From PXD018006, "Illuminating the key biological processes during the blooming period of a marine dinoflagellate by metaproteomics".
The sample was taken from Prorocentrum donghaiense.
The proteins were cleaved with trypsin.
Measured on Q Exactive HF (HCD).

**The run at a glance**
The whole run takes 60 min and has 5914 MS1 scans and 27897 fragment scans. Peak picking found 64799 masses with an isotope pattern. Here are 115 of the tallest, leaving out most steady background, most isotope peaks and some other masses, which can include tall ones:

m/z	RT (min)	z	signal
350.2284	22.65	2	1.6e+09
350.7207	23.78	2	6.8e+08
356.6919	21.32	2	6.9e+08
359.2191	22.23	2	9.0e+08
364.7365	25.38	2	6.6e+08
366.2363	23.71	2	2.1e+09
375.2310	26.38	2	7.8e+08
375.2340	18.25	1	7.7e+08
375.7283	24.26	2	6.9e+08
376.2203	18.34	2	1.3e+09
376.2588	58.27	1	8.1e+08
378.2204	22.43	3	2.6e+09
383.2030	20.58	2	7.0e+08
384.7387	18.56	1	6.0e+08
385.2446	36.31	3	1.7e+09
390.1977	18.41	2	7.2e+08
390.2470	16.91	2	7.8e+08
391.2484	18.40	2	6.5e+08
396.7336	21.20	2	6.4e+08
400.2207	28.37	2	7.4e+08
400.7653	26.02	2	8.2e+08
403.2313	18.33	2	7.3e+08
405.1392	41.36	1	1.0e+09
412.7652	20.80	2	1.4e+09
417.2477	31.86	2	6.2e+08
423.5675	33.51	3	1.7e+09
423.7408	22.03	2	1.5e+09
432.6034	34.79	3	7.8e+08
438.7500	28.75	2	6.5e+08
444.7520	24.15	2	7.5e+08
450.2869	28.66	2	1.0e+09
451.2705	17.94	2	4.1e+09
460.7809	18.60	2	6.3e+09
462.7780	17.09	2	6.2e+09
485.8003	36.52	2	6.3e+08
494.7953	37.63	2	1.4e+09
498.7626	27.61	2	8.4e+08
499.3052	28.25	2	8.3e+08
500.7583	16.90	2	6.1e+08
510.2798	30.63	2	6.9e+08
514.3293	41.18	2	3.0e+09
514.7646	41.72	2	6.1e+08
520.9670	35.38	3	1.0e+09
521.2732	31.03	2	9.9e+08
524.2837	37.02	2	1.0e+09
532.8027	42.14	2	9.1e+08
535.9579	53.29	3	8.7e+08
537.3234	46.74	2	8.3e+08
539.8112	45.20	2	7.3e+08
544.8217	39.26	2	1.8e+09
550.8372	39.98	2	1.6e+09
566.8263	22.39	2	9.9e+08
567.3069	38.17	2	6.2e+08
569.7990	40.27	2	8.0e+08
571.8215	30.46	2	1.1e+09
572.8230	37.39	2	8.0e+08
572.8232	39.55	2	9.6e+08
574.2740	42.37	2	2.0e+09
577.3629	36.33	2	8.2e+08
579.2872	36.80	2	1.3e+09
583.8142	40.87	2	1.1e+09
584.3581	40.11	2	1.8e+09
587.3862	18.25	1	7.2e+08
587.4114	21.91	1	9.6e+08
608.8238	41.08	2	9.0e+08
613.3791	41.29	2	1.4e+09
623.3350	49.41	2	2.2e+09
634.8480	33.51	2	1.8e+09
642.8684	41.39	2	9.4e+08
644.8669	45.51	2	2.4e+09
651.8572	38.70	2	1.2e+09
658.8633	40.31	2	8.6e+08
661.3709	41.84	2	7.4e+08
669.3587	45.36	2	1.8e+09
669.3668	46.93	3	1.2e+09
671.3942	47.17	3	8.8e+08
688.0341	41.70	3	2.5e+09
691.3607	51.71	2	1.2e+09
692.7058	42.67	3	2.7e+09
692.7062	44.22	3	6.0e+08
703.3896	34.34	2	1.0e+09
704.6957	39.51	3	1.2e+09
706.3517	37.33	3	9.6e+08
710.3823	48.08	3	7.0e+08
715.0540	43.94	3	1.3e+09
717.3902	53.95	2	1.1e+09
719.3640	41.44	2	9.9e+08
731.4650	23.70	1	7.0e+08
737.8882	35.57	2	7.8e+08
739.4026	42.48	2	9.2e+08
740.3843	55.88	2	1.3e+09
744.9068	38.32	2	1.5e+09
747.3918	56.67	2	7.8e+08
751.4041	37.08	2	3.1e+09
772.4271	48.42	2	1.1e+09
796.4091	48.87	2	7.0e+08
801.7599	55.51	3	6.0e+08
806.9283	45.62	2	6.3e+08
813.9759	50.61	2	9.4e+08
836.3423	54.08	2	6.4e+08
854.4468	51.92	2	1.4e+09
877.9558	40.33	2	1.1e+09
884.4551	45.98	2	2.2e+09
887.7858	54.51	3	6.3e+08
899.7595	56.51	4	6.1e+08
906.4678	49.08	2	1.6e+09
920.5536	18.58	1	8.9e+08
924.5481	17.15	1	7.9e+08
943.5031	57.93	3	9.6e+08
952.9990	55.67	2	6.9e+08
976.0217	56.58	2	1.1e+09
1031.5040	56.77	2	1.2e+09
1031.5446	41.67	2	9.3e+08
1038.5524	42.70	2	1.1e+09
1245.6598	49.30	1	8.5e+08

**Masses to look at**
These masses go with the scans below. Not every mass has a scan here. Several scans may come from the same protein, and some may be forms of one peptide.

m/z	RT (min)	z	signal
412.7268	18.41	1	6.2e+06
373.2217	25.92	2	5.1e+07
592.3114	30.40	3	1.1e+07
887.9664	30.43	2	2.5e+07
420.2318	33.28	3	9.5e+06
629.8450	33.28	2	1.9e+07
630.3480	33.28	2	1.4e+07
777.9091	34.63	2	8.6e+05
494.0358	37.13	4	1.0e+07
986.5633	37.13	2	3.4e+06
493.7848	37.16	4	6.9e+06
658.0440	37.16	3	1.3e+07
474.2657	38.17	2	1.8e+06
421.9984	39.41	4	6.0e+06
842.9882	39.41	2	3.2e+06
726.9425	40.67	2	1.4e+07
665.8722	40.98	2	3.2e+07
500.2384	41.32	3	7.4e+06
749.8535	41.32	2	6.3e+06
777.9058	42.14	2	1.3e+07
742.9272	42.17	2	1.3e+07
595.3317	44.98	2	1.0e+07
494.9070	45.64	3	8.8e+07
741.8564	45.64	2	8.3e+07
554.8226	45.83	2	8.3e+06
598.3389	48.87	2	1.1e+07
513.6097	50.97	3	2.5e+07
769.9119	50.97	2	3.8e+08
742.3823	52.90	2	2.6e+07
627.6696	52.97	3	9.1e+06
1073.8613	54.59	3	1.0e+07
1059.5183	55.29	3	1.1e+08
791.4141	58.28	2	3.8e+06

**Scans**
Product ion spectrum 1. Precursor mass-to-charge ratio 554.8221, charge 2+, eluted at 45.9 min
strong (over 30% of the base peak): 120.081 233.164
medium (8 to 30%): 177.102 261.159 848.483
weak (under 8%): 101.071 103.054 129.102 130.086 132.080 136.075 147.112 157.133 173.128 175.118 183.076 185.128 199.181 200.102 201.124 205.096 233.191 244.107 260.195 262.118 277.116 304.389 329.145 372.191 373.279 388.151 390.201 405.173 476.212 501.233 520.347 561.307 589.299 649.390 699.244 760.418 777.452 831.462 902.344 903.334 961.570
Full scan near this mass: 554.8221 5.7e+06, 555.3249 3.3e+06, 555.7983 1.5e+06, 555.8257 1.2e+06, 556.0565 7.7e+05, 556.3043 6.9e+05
Peptide call: FLAQEFLLK
Match probability: 99%
Fragment annotation:
147.112,y1
260.195,y2
373.279,y3
520.347,y4
649.390,y5
777.452,y6
848.483,y7
961.570,y8
261.159,b2
589.299,b5
129.102,y1-H2O
130.086,y1-NH3
760.418,y6-NH3
831.462,y7-NH3
233.164,a2
157.133,int. LA-CO
185.128,int. LA
200.102,int. AQ
277.116,int. EF
329.145,int. AQE
372.191,int. EFL-H2O
390.201,int. EFL
405.173,int. QEF
476.212,int. AQEF
101.071,immonium Q
120.081,immonium F

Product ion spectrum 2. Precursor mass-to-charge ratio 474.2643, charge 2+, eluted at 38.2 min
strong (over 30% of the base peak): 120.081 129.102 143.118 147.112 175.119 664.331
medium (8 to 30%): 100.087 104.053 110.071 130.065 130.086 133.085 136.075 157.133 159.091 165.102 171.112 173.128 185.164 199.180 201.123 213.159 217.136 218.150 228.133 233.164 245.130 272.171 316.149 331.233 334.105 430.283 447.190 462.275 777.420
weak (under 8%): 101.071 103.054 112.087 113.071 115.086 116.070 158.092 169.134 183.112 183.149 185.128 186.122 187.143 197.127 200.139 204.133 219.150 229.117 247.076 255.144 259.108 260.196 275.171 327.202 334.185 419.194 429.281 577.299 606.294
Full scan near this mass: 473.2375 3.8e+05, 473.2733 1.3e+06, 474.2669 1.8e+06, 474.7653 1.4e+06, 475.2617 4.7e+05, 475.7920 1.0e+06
Peptide call: GLISDMIAK
Match probability: 99%
Fragment annotation:
147.112,y1
218.150,y2
331.233,y3
462.275,y4
577.299,y5
664.331,y6
777.420,y7
171.112,b2
129.102,y1-H2O
130.086,y1-NH3
200.139,y2-H2O
201.123,y2-NH3
143.118,a2
316.149,int. ISD
334.105,int. SDM
447.190,int. ISDM
104.053,immonium M

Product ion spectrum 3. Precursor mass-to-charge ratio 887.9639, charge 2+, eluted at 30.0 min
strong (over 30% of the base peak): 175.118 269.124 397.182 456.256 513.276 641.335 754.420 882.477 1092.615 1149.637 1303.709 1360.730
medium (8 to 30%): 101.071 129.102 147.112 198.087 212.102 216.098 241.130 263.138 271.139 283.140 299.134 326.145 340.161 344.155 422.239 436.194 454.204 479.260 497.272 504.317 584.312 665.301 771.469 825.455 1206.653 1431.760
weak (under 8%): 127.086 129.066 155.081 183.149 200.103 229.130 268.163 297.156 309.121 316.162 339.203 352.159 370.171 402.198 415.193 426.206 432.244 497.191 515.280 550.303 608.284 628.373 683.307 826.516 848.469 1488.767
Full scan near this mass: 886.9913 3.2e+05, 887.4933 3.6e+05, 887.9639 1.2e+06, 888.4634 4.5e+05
Peptide call: AGSAGAGPGGPIGAIGAGPPSR
Match probability: 99%
Fragment annotation:
175.118,y1
456.256,y4
513.276,y5
584.312,y6
641.335,y7
754.420,y8
825.455,y9
882.477,y10
1092.615,y12
1149.637,y13
1206.653,y14
1303.709,y15
1360.730,y16
1431.760,y17
129.066,b2
216.098,b3
344.155,b5
415.193,b6
683.307,b10
198.087,b3-H2O
269.124,b4-H2O
326.145,b5-H2O
397.182,b6-H2O
454.204,b7-H2O
665.301,b10-H2O
101.071,a2
316.162,a5
127.086,int. GP-CO
155.081,int. GP
200.103,int. AGA
212.102,int. GPG
268.163,int. GPI
283.140,int. GAGP
339.203,int. PIGA
422.239,int. PGGPI
479.260,int. PGGPIG

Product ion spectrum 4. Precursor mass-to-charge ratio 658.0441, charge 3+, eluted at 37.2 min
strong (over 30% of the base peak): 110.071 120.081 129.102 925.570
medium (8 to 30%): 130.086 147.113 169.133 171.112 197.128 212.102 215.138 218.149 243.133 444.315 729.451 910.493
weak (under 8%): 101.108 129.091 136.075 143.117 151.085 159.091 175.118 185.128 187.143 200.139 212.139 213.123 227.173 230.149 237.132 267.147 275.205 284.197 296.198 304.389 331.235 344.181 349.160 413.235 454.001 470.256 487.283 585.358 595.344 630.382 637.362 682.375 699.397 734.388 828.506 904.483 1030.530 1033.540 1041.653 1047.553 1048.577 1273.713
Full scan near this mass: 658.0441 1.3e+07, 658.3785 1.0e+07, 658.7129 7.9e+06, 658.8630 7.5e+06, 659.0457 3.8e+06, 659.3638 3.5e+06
Peptide call: KTLEINPNHPVVADLLAK
Match probability: 99%
Fragment annotation:
147.113,y1
218.149,y2
331.235,y3
444.315,y4
630.382,y6
729.451,y7
828.506,y8
925.570,y9
1273.713,y12
637.362,y12 2+
230.149,b2
585.358,b5
699.397,b6
910.493,b8
1047.553,b9
129.102,y1-H2O
130.086,y1-NH3
200.139,y2-H2O
212.139,b2-H2O
213.123,b2-NH3
682.375,b6-NH3
1030.530,b9-NH3
101.108,a1
143.117,int. VA-CO
169.133,int. PV-CO
171.112,int. VA
185.128,int. LA
187.143,int. TL-CO
197.128,int. PV
212.102,int. NP
215.138,int. TL
227.173,int. LL
243.133,int. LE
296.198,int. PVV
344.181,int. TLE
349.160,int. PNH
413.235,int. ADLL
470.256,int. LEIN
595.344,int. PVVADL
110.071,immonium H

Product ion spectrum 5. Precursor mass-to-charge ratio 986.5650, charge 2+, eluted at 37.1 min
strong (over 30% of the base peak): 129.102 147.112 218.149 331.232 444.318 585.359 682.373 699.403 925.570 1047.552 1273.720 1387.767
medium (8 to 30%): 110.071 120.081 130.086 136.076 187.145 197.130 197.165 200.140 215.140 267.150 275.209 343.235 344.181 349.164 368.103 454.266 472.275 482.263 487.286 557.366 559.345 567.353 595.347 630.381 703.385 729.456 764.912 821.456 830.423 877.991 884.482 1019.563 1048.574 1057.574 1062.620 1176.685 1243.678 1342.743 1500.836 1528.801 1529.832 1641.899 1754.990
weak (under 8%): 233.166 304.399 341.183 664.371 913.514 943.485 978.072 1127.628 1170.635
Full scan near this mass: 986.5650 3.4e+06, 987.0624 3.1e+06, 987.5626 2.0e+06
The same neutral mass as scan 4, at another charge and at about the same time. The peaks in common include that scan's y1, y2, y3, y4, y6, y7, y9 and y12.
Peptide call: KTLEINPNHPVVADLLAK
Match probability: 99%
Fragment annotation:
147.112,y1
218.149,y2
331.232,y3
444.318,y4
559.345,y5
630.381,y6
729.456,y7
925.570,y9
1062.620,y10
1176.685,y11
1273.720,y12
1387.767,y13
1500.836,y14
343.235,b3
472.275,b4
585.359,b5
699.403,b6
1047.552,b9
1243.678,b11
1342.743,b12
1528.801,b14
764.912,b14 2+
1641.899,b15
821.456,b15 2+
1754.990,b16
877.991,b16 2+
913.514,b17 2+
129.102,y1-H2O
130.086,y1-NH3
200.140,y2-H2O
454.266,b4-H2O
567.353,b5-H2O
682.373,b6-NH3
557.366,a5
1019.563,a9
187.145,int. TL-CO
197.130,int. PV
215.140,int. TL
344.181,int. TLE
349.164,int. PNH
482.263,int. PVVAD
595.347,int. PVVADL
110.071,immonium H

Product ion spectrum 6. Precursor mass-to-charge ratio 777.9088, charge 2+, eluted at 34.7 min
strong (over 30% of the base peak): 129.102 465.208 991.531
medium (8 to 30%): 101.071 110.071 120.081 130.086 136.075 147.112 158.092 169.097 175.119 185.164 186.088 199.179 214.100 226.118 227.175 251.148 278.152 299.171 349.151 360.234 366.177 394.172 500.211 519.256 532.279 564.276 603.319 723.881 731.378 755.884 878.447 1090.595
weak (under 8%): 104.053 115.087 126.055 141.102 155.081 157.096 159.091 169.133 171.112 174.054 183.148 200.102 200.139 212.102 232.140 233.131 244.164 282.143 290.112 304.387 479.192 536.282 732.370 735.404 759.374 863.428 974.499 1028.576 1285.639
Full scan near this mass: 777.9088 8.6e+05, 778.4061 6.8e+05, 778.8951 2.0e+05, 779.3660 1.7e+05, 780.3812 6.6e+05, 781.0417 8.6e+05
Peptide call: [Gln->pyro-Glu]-QPANAVLFQAGDGRK
Match probability: 90%
Fragment annotation:
147.112,y1
360.234,y3
532.279,y5
603.319,y6
731.378,y7
878.447,y8
991.531,y9
1090.595,y10
394.172,b4
465.208,b5
564.276,b6
129.102,y1-H2O
130.086,y1-NH3
974.499,y9-NH3
366.177,a4
536.282,a6
141.102,int. PA-CO
158.092,int. AN-CO
169.097,int. PA
171.112,int. AV
186.088,int. AN
200.102,int. QA
101.071,immonium Q
120.081,immonium F

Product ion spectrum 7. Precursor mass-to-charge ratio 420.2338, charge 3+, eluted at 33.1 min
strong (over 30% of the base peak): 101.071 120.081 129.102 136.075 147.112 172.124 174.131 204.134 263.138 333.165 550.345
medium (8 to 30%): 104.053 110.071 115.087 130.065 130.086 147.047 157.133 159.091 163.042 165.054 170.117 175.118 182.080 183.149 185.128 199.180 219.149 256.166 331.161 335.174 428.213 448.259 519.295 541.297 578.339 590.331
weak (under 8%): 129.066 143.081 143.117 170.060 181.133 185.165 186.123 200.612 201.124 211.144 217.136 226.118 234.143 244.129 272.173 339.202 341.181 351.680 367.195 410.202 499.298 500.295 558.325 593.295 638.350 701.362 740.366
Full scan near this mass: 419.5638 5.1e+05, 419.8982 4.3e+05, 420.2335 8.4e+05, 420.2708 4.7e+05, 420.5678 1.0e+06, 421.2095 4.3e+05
Peptide call: KDSPLQAALMGK
Match probability: 99%
Fragment annotation:
147.112,y1
204.134,y2
335.174,y3
448.259,y4
519.295,y5
590.331,y6
244.129,b2
331.161,b3
428.213,b4
541.297,b5
129.102,y1-H2O
130.086,y1-NH3
186.123,y2-H2O
701.362,y7-NH3
226.118,b2-H2O
410.202,b4-H2O
256.166,int. AAL
339.202,int. PLQ
101.071,immonium Q
104.053,immonium M

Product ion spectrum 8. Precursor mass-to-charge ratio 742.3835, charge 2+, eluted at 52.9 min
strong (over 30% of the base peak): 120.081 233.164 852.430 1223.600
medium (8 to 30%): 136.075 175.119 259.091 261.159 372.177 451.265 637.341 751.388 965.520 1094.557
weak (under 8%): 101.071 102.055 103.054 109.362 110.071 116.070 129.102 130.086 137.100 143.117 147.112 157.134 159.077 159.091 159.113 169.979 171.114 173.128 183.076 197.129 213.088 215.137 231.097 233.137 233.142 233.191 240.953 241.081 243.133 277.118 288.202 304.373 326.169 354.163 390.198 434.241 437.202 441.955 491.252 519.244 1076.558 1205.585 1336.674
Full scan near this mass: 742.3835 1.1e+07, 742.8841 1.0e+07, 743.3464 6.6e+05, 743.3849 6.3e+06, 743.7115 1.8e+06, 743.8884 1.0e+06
Peptide call: FLEELTNWYIR
Match probability: 99%
Fragment annotation:
175.119,y1
288.202,y2
451.265,y3
637.341,y4
751.388,y5
852.430,y6
965.520,y7
1094.557,y8
1223.600,y9
1336.674,y10
261.159,b2
390.198,b3
519.244,b4
434.241,y3-NH3
1076.558,y8-H2O
1205.585,y9-H2O
233.164,a2
197.129,int. LT-H2O
215.137,int. LT
231.097,int. EE-CO
241.081,int. EE-H2O
243.133,int. LE
259.091,int. EE
354.163,int. LEE-H2O
372.177,int. LEE
102.055,immonium E
120.081,immonium F
136.075,immonium Y
159.091,immonium W

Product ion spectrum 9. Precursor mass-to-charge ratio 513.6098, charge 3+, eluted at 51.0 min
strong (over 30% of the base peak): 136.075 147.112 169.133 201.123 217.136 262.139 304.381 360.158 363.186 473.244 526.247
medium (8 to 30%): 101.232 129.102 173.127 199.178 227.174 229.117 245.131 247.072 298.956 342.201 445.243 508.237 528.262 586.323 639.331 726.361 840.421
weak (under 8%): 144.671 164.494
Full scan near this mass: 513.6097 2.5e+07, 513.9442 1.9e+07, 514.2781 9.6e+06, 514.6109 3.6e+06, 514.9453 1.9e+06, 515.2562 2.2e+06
Peptide call: LMDIIINSLYTDK
Match probability: 99%
Fragment annotation:
147.112,y1
262.139,y2
363.186,y3
526.247,y4
639.331,y5
726.361,y6
245.131,b2
360.158,b3
473.244,b4
586.323,b5
129.102,y1-H2O
508.237,y4-H2O
217.136,a2
445.243,a4
173.127,int. SL-CO
199.178,int. II-CO
201.123,int. SL
227.174,int. II
229.117,int. DI
247.072,int. MD
342.201,int. DII
136.075,immonium Y

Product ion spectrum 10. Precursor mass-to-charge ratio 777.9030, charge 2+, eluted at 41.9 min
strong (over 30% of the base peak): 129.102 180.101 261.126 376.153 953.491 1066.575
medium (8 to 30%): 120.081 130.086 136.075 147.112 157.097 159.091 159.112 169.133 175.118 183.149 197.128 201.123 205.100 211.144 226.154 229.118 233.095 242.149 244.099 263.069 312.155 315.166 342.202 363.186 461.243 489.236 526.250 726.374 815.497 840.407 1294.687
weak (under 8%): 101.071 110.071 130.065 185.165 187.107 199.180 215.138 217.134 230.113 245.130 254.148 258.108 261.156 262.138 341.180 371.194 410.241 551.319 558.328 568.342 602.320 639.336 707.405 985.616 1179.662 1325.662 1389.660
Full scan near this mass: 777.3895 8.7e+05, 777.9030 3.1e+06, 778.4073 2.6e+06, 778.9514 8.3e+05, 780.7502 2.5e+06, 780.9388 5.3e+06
Relative to scan 9, the neutral mass is about 15.98 Da heavier. Shared peaks include scan 9's y1, y2, y3, y4 and y5. Moved by the same mass: scan 9's b3 to 376.153, b4 to 489.236, b5 to 602.320.
Peptide call: LM[Oxidation]DIIINSLYTDK
Match probability: 90%
Fragment annotation:
147.112,y1
262.138,y2
363.186,y3
526.250,y4
639.336,y5
840.407,y7
953.491,y8
1066.575,y9
1179.662,y10
1294.687,y11
261.126,b2
376.153,b3
489.236,b4
602.320,b5
129.102,y1-H2O
130.086,y1-NH3
197.128,b2-CH4SO
312.155,b3-CH4SO
461.243,a4
315.166,int. INS
342.202,int. DII
136.075,immonium Y

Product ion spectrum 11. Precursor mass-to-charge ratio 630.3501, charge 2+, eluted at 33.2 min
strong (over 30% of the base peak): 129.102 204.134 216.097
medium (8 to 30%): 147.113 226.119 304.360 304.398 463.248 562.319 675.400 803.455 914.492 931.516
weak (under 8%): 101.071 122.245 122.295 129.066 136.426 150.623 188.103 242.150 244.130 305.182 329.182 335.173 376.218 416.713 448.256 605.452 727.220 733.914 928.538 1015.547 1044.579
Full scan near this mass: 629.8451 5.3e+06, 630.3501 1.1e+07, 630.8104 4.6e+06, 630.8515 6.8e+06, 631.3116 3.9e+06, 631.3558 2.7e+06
Peptide call: KDSPLQAALMGK via the M+1 peak
Match probability: 90%
Fragment annotation:
147.113,y1
204.134,y2
335.173,y3
448.256,y4
928.538,y9
1015.547,y10
244.130,b2
129.102,y1-H2O
226.119,b2-H2O
101.071,immonium Q

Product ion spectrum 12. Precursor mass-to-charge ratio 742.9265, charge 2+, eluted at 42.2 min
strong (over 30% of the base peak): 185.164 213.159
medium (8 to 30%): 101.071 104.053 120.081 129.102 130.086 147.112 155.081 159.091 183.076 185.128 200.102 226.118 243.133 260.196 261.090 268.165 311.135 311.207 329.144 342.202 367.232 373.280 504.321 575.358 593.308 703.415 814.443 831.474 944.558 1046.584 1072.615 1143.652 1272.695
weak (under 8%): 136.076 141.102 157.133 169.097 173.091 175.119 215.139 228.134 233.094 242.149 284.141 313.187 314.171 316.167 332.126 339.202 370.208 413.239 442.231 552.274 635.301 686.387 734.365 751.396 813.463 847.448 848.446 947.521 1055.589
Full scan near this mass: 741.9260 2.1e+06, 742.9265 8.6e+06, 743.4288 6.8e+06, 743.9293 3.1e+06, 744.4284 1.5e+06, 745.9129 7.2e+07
Peptide call: VLEAQLQQAMLLK
Match probability: 99%
Fragment annotation:
147.112,y1
260.196,y2
373.280,y3
504.321,y4
575.358,y5
703.415,y6
831.474,y7
944.558,y8
1072.615,y9
1143.652,y10
1272.695,y11
213.159,b2
342.202,b3
413.239,b4
129.102,y1-H2O
130.086,y1-NH3
686.387,y6-NH3
814.443,y7-NH3
1055.589,y9-NH3
185.164,a2
200.102,int. AQ
215.139,int. LE-CO
242.149,int. QL
243.133,int. LE
311.135,int. EAQ-H2O
313.187,int. AQL
314.171,int. LEA
316.167,int. AML
329.144,int. EAQ
370.208,int. QLQ
442.231,int. LEAQ
101.071,immonium Q
104.053,immonium M

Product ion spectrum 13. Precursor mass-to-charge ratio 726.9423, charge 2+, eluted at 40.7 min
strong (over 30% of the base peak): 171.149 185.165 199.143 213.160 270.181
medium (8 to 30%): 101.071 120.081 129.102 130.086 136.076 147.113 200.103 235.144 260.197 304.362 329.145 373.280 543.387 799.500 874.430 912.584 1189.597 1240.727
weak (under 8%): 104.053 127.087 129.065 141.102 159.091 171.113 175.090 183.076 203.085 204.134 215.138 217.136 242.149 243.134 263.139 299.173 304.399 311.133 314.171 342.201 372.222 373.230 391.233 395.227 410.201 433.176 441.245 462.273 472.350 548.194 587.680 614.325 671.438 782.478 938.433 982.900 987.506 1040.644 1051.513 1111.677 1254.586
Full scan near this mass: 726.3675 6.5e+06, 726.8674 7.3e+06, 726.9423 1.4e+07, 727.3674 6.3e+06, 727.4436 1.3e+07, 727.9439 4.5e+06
Peptide call: VLEAQLQQAVLLK
Match probability: 99%
Fragment annotation:
147.113,y1
260.197,y2
373.280,y3
472.350,y4
543.387,y5
671.438,y6
799.500,y7
912.584,y8
1040.644,y9
1111.677,y10
1240.727,y11
213.160,b2
342.201,b3
129.102,y1-H2O
130.086,y1-NH3
782.478,y7-NH3
395.227,b4-H2O
185.165,a2
171.113,int. AV
200.103,int. AQ
215.138,int. LE-CO
242.149,int. QL
243.134,int. LE
299.173,int. QAV
311.133,int. EAQ-H2O
314.171,int. LEA
329.145,int. EAQ
441.245,int. AQLQ
101.071,immonium Q

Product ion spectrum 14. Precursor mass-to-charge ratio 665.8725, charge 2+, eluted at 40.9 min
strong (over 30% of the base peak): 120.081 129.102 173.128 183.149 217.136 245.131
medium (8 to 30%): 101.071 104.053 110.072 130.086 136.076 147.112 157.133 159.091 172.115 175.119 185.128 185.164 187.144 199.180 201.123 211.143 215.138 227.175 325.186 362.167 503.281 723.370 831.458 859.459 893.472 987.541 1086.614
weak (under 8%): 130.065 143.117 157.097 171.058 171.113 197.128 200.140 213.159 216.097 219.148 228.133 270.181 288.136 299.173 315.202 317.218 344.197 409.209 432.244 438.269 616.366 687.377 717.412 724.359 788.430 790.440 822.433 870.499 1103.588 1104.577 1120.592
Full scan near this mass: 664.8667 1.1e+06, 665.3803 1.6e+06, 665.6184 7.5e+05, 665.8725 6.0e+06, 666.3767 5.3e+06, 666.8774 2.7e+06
Peptide call: PLNLAVGTGVFDK
Match probability: 99%
Fragment annotation:
147.112,y1
409.209,y3
723.370,y7
822.433,y8
893.472,y9
1120.592,y11
211.143,b2
325.186,b3
438.269,b4
129.102,y1-H2O
130.086,y1-NH3
183.149,a2
216.097,int. GTG
228.133,int. AVG
299.173,int. NLA
362.167,int. VFD
120.081,immonium F

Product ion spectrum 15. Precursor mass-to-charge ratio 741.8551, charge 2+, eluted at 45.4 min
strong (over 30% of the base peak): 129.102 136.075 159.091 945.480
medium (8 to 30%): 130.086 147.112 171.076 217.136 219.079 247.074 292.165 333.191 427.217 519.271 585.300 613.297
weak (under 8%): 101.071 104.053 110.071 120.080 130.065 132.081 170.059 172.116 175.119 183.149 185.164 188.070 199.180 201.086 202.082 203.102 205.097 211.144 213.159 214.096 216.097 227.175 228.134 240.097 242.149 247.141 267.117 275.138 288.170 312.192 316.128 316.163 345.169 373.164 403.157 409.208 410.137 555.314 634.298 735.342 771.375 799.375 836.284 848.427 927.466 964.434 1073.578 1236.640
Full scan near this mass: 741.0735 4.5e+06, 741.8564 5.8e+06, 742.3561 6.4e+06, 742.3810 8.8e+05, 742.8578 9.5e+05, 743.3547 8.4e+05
Peptide call: DMYKPLTDWWK
Match probability: 99%
Fragment annotation:
147.112,y1
333.191,y2
519.271,y3
634.298,y4
735.342,y5
848.427,y6
945.480,y7
1073.578,y8
1236.640,y9
247.074,b2
410.137,b3
964.434,b8
129.102,y1-H2O
130.086,y1-NH3
316.163,y2-NH3
927.466,y7-H2O
219.079,a2
183.149,int. PL-CO
211.144,int. PL
292.165,int. YK
312.192,int. PLT
345.169,int. WW-CO
373.164,int. WW
403.157,int. TDW
427.217,int. PLTD
613.297,int. PLTDW
799.375,int. PLTDWW
104.053,immonium M
136.075,immonium Y
159.091,immonium W

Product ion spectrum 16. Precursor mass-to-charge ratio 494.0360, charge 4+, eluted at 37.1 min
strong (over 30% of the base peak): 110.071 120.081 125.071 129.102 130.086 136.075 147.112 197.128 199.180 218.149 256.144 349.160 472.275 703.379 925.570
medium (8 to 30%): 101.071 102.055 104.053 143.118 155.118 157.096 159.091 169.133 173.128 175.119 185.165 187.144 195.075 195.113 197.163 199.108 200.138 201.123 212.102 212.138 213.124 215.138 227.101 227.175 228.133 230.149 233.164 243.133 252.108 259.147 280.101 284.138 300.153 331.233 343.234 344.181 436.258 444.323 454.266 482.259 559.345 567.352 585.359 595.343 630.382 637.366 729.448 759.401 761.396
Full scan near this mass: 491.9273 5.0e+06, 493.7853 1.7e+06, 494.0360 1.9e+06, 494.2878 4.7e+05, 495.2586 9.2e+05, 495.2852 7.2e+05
Peptide call: KTLEINPNHPVVADLLAK via the M+1 peak
Match probability: 98%
Fragment annotation:
147.112,y1
218.149,y2
331.233,y3
559.345,y5
630.382,y6
729.448,y7
925.570,y9
637.366,y12 2+
230.149,b2
343.234,b3
472.275,b4
585.359,b5
129.102,y1-H2O
130.086,y1-NH3
200.138,y2-H2O
201.123,y2-NH3
212.138,b2-H2O
213.124,b2-NH3
454.266,b4-H2O
567.352,b5-H2O
300.153,int. ADL
344.181,int. TLE
349.160,int. PNH
482.259,int. PVVAD
595.343,int. PVVADL
102.055,immonium E
110.071,immonium H

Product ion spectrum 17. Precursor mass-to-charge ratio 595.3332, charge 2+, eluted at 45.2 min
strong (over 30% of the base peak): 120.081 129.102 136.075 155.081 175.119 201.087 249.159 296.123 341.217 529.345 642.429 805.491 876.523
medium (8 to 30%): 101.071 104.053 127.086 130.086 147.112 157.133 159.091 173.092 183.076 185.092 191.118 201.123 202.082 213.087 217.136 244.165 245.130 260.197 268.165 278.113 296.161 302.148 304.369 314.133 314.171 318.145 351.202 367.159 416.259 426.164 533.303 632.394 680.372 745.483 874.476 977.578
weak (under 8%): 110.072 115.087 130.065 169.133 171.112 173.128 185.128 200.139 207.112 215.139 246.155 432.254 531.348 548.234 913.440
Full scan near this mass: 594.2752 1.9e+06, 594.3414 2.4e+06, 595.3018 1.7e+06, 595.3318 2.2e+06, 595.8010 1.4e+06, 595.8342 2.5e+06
Peptide call: DPTAYILGIAR
Match probability: 99%
Fragment annotation:
175.119,y1
246.155,y2
416.259,y4
529.345,y5
642.429,y6
805.491,y7
876.523,y8
977.578,y9
213.087,b2
314.133,b3
548.234,b5
296.123,b3-H2O
367.159,b4-H2O
185.092,a2
136.075,immonium Y

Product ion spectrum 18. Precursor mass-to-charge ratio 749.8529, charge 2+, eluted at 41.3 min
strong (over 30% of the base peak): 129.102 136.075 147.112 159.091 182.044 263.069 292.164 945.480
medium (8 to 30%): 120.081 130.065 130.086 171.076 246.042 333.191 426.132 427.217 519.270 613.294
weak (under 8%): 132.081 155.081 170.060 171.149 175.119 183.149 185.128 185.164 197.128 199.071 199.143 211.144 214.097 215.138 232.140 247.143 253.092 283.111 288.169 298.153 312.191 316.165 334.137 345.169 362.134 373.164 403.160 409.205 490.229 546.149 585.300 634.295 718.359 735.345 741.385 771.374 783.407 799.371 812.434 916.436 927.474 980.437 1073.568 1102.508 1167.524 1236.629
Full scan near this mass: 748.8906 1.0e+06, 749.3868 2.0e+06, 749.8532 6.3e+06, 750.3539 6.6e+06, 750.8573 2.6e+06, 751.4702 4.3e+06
Compared with scan 15, this peptide measures about 16.00 Da heavier. Shared peaks include scan 15's y1, y2, y3, y4, y5, y7, y8 and y9. Moved by the same mass: scan 15's b2 to 263.069, b3 to 426.132, b8 to 980.437.
Peptide call: DM[Oxidation]YKPLTDWWK
Match probability: 99%
Fragment annotation:
147.112,y1
333.191,y2
519.270,y3
634.295,y4
735.345,y5
945.480,y7
1073.568,y8
1236.629,y9
263.069,b2
426.132,b3
980.437,b8
129.102,y1-H2O
130.086,y1-NH3
316.165,y2-NH3
927.474,y7-H2O
199.071,b2-CH4SO
362.134,b3-CH4SO
490.229,b4-CH4SO
916.436,b8-CH4SO
183.149,int. PL-CO
197.128,int. LT-H2O
211.144,int. PL
215.138,int. LT
292.164,int. YK
312.191,int. PLT
345.169,int. WW-CO
373.164,int. WW
403.160,int. TDW
427.217,int. PLTD
613.294,int. PLTDW
799.371,int. PLTDWW
136.075,immonium Y
159.091,immonium W

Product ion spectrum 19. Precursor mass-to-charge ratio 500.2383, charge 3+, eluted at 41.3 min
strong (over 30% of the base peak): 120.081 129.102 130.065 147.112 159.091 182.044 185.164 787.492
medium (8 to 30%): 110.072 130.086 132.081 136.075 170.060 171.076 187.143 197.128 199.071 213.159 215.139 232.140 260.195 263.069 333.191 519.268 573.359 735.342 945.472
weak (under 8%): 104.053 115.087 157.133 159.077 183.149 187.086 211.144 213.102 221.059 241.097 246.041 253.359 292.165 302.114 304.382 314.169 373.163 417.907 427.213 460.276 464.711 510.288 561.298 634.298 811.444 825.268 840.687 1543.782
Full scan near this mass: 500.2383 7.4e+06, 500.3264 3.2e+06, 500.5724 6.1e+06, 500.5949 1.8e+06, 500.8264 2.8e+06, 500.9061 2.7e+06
Same neutral mass as scan 18, in a different charge state and at about the same time. Recurring here: scan 18's b2, y1, y2, y3, y4, y5 and y7.
Peptide call: DM[Oxidation]YKPLTDWWK
Match probability: 99%
Fragment annotation:
147.112,y1
333.191,y2
519.268,y3
634.298,y4
735.342,y5
945.472,y7
263.069,b2
129.102,y1-H2O
130.086,y1-NH3
199.071,b2-CH4SO
427.213,int. PLTD
104.053,immonium M
136.075,immonium Y
159.091,immonium W

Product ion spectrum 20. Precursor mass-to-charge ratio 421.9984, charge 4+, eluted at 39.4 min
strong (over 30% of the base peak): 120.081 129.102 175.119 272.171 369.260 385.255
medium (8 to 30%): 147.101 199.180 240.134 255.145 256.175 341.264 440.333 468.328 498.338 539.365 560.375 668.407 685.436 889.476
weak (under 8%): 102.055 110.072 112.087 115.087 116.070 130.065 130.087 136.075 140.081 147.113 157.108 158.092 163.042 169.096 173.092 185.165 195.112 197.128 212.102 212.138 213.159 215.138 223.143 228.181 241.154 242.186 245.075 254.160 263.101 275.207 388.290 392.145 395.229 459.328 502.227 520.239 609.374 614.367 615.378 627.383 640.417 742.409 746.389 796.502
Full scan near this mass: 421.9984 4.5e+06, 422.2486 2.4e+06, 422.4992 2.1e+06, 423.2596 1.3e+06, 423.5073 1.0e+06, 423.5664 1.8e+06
Peptide call: RVLVAEKFDELLPR
Match probability: 99%
Fragment annotation:
175.119,y1
272.171,y2
385.255,y3
498.338,y4
627.383,y5
742.409,y6
889.476,y7
256.175,b2
369.260,b3
468.328,b4
539.365,b5
668.407,b6
796.502,b7
157.108,y1-H2O
158.092,y1-NH3
254.160,y2-H2O
255.145,y2-NH3
609.374,y5-H2O
120.081,b2-NH3 2+
228.181,a2
341.264,a3
440.333,a4
640.417,a6
185.165,int. VL-CO
213.159,int. VL
245.075,int. DE
263.101,int. FD
392.145,int. FDE
520.239,int. EKFD
102.055,immonium E
112.087,immonium R-NH3

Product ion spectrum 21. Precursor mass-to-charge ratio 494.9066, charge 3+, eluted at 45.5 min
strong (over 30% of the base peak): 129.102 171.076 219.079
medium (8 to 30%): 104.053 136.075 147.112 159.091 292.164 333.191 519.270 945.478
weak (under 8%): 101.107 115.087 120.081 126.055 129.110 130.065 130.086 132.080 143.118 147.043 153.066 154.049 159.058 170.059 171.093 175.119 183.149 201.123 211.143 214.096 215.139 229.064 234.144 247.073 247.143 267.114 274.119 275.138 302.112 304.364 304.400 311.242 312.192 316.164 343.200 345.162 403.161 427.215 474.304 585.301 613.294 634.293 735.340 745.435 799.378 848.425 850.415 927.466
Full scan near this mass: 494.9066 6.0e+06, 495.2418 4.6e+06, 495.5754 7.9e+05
The same neutral mass as scan 15, in a different charge state and at about the same time. Recurring here: scan 15's b2, y1, y2, y3, y4, y5, y6 and y7.
Peptide call: DMYKPLTDWWK
Match probability: 99%
Fragment annotation:
147.112,y1
333.191,y2
519.270,y3
634.293,y4
735.340,y5
848.425,y6
945.478,y7
247.073,b2
129.102,y1-H2O
130.086,y1-NH3
316.164,y2-NH3
927.466,y7-H2O
229.064,b2-H2O
219.079,a2
312.192,int. PLT
403.161,int. TDW
427.215,int. PLTD
613.294,int. PLTDW
799.378,int. PLTDWW
101.107,immonium K
104.053,immonium M
136.075,immonium Y
159.091,immonium W

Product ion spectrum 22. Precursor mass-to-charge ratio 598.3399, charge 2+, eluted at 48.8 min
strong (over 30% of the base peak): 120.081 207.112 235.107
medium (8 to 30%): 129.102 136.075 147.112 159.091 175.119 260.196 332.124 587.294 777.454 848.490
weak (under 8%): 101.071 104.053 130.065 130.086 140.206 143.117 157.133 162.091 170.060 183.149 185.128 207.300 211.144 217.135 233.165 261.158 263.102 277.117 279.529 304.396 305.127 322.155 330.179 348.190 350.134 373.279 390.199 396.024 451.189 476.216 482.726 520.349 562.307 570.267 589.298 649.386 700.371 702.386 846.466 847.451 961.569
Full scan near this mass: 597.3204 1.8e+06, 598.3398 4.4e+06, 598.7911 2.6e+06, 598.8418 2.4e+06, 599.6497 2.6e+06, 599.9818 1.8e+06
Against scan 1, the neutral mass is about 87.04 Da heavier. Recurring here: that scan's y1, y2, y3, y4, y5, y6, y7 and y8. Shifted by that mass: scan 1's b2 to 348.190 (b3 here).
Peptide call: SFLAQEFLLK
Match probability: 99%
Fragment annotation:
147.112,y1
260.196,y2
373.279,y3
520.349,y4
649.386,y5
777.454,y6
848.490,y7
961.569,y8
235.107,b2
348.190,b3
129.102,y1-H2O
130.086,y1-NH3
330.179,b3-H2O
207.112,a2
157.133,int. LA-CO
185.128,int. LA
233.165,int. FL-CO
261.158,int. FL
277.117,int. EF
390.199,int. EFL
476.216,int. AQEF
101.071,immonium Q
120.081,immonium F

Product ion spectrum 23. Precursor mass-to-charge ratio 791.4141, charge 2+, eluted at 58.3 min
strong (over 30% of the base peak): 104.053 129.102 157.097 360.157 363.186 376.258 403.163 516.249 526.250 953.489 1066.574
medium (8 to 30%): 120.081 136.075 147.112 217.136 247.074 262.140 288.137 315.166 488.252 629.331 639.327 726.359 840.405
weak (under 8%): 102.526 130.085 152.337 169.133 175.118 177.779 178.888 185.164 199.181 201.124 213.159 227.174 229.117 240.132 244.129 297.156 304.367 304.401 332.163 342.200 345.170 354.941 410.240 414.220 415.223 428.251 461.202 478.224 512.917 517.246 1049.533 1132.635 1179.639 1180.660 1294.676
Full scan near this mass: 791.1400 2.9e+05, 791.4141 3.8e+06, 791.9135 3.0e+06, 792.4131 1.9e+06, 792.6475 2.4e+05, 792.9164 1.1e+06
Compared with scan 9, the neutral mass is about 43.01 Da heavier. Shared peaks include scan 9's y1, y2, y3, y4, y5 and y6. Shifted by that mass: scan 9's b2 to 288.137, b3 to 403.163, b4 to 516.249, b5 to 629.331.
Peptide call: [Carbamyl]-LMDIIINSLYTDK
Match probability: 90%
Fragment annotation:
147.112,y1
262.140,y2
363.186,y3
526.250,y4
639.327,y5
726.359,y6
840.405,y7
953.489,y8
1066.574,y9
1294.676,y11
157.097,b1
288.137,b2
403.163,b3
516.249,b4
629.331,b5
130.085,y1-NH3
244.129,y2-H2O
129.102,a1
488.252,a4
199.181,int. II-CO
201.124,int. SL
227.174,int. II
229.117,int. DI
247.074,int. MD
297.156,int. INS-H2O
315.166,int. INS
342.200,int. DII
360.157,int. MDI
428.251,int. IINS
104.053,immonium M
136.075,immonium Y

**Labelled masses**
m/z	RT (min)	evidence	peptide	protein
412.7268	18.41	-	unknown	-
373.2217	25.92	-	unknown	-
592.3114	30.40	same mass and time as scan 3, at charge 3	AGSAGAGPGGPIGAIGAGPPSR	Uncharacterized protein (A0ABN9XZE8)
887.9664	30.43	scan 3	AGSAGAGPGGPIGAIGAGPPSR	Uncharacterized protein (A0ABN9XZE8)
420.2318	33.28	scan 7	KDSPLQAALMGK	Isoleucyl-tRNA synthetase (A0ABN9S303)
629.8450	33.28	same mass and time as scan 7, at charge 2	KDSPLQAALMGK	Isoleucyl-tRNA synthetase (A0ABN9S303)
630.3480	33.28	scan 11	KDSPLQAALMGK via the M+1 peak	Isoleucyl-tRNA synthetase (A0ABN9S303)
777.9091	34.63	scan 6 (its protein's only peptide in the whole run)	[Gln->pyro-Glu]-QPANAVLFQAGDGRK	FHA domain-containing protein (A0ABN9S845) (rests on one peptide)
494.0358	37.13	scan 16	KTLEINPNHPVVADLLAK via the M+1 peak	Histidine kinase/HSP90-like ATPase domain-containing protein (A0ABN9WQ13)
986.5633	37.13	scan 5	KTLEINPNHPVVADLLAK	Histidine kinase/HSP90-like ATPase domain-containing protein (A0ABN9WQ13)
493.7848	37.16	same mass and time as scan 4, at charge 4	KTLEINPNHPVVADLLAK	Histidine kinase/HSP90-like ATPase domain-containing protein (A0ABN9WQ13)
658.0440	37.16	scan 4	KTLEINPNHPVVADLLAK	Histidine kinase/HSP90-like ATPase domain-containing protein (A0ABN9WQ13)
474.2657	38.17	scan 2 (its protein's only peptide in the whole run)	GLISDMIAK	Uncharacterized protein (A0ABN9QQ15) (rests on one peptide)
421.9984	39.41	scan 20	RVLVAEKFDELLPR	Histidine kinase/HSP90-like ATPase domain-containing protein (A0ABN9WQ13)
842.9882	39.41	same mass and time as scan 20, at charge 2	RVLVAEKFDELLPR	Histidine kinase/HSP90-like ATPase domain-containing protein (A0ABN9WQ13)
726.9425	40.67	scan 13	VLEAQLQQAVLLK	DNA sliding clamp PCNA (C1IIE1)
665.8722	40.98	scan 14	PLNLAVGTGVFDK	Uncharacterized protein (A0ABN9UY06)
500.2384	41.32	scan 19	DM[Oxidation]YKPLTDWWK	Histidine kinase/HSP90-like ATPase domain-containing protein (A0ABN9WQ13)
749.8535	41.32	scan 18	DM[Oxidation]YKPLTDWWK	Histidine kinase/HSP90-like ATPase domain-containing protein (A0ABN9WQ13)
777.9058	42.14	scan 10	LM[Oxidation]DIIINSLYTDK	Histidine kinase/HSP90-like ATPase domain-containing protein (A0ABN9WQ13)
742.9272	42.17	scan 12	VLEAQLQQAMLLK	a variant or close relative of DNA sliding clamp PCNA (C1IIE1)
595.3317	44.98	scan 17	DPTAYILGIAR	Uncharacterized protein (A0ABN9XZE8)
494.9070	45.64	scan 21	DMYKPLTDWWK	Histidine kinase/HSP90-like ATPase domain-containing protein (A0ABN9WQ13)
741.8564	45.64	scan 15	DMYKPLTDWWK	Histidine kinase/HSP90-like ATPase domain-containing protein (A0ABN9WQ13)
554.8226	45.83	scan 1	FLAQEFLLK	Uncharacterized protein (A0ABN9UY06)
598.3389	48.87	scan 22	SFLAQEFLLK	Uncharacterized protein (A0ABN9UY06)
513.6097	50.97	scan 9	LMDIIINSLYTDK	Histidine kinase/HSP90-like ATPase domain-containing protein (A0ABN9WQ13)
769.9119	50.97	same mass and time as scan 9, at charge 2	LMDIIINSLYTDK	Histidine kinase/HSP90-like ATPase domain-containing protein (A0ABN9WQ13)
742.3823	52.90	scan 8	FLEELTNWYIR	Isoleucyl-tRNA synthetase (A0ABN9S303)
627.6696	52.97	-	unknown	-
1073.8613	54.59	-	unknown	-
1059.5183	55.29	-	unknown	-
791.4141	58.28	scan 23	[Carbamyl]-LMDIIINSLYTDK	Histidine kinase/HSP90-like ATPase domain-containing protein (A0ABN9WQ13)

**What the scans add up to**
- Scans 1, 14 and 22: 3 peptides of Uncharacterized protein (PCOR1329_LOCUS52153, A0ABN9UY06, Prorocentrum cordatum). These scans cover residues 94-106 and 247-256 of its 257 residues.
- Scans 3 and 17: 2 peptides of Uncharacterized protein (PCOR1329_LOCUS80285, A0ABN9XZE8, Prorocentrum cordatum). These scans cover residues 714-724 and 756-777 of its 901 residues.
- Scans 4, 5, 9, 10, 15, 16, 18, 19, 20, 21 and 23: 4 peptides of Histidine kinase/HSP90-like ATPase domain-containing protein (PCOR1329_LOCUS69504, A0ABN9WQ13, Prorocentrum cordatum). These scans cover residues 61-73, 386-399, 618-628 and 696-713 of its 800 residues.
- Scans 7, 8 and 11: 2 peptides of Isoleucyl-tRNA synthetase (PCOR1329_LOCUS26076, A0ABN9S303, Prorocentrum cordatum). These scans cover residues 328-338 and 618-629 of its 965 residues.
- Scans 12 and 13: 2 peptides of DNA sliding clamp PCNA (C1IIE1, Prorocentrum donghaiense) or of its close relatives.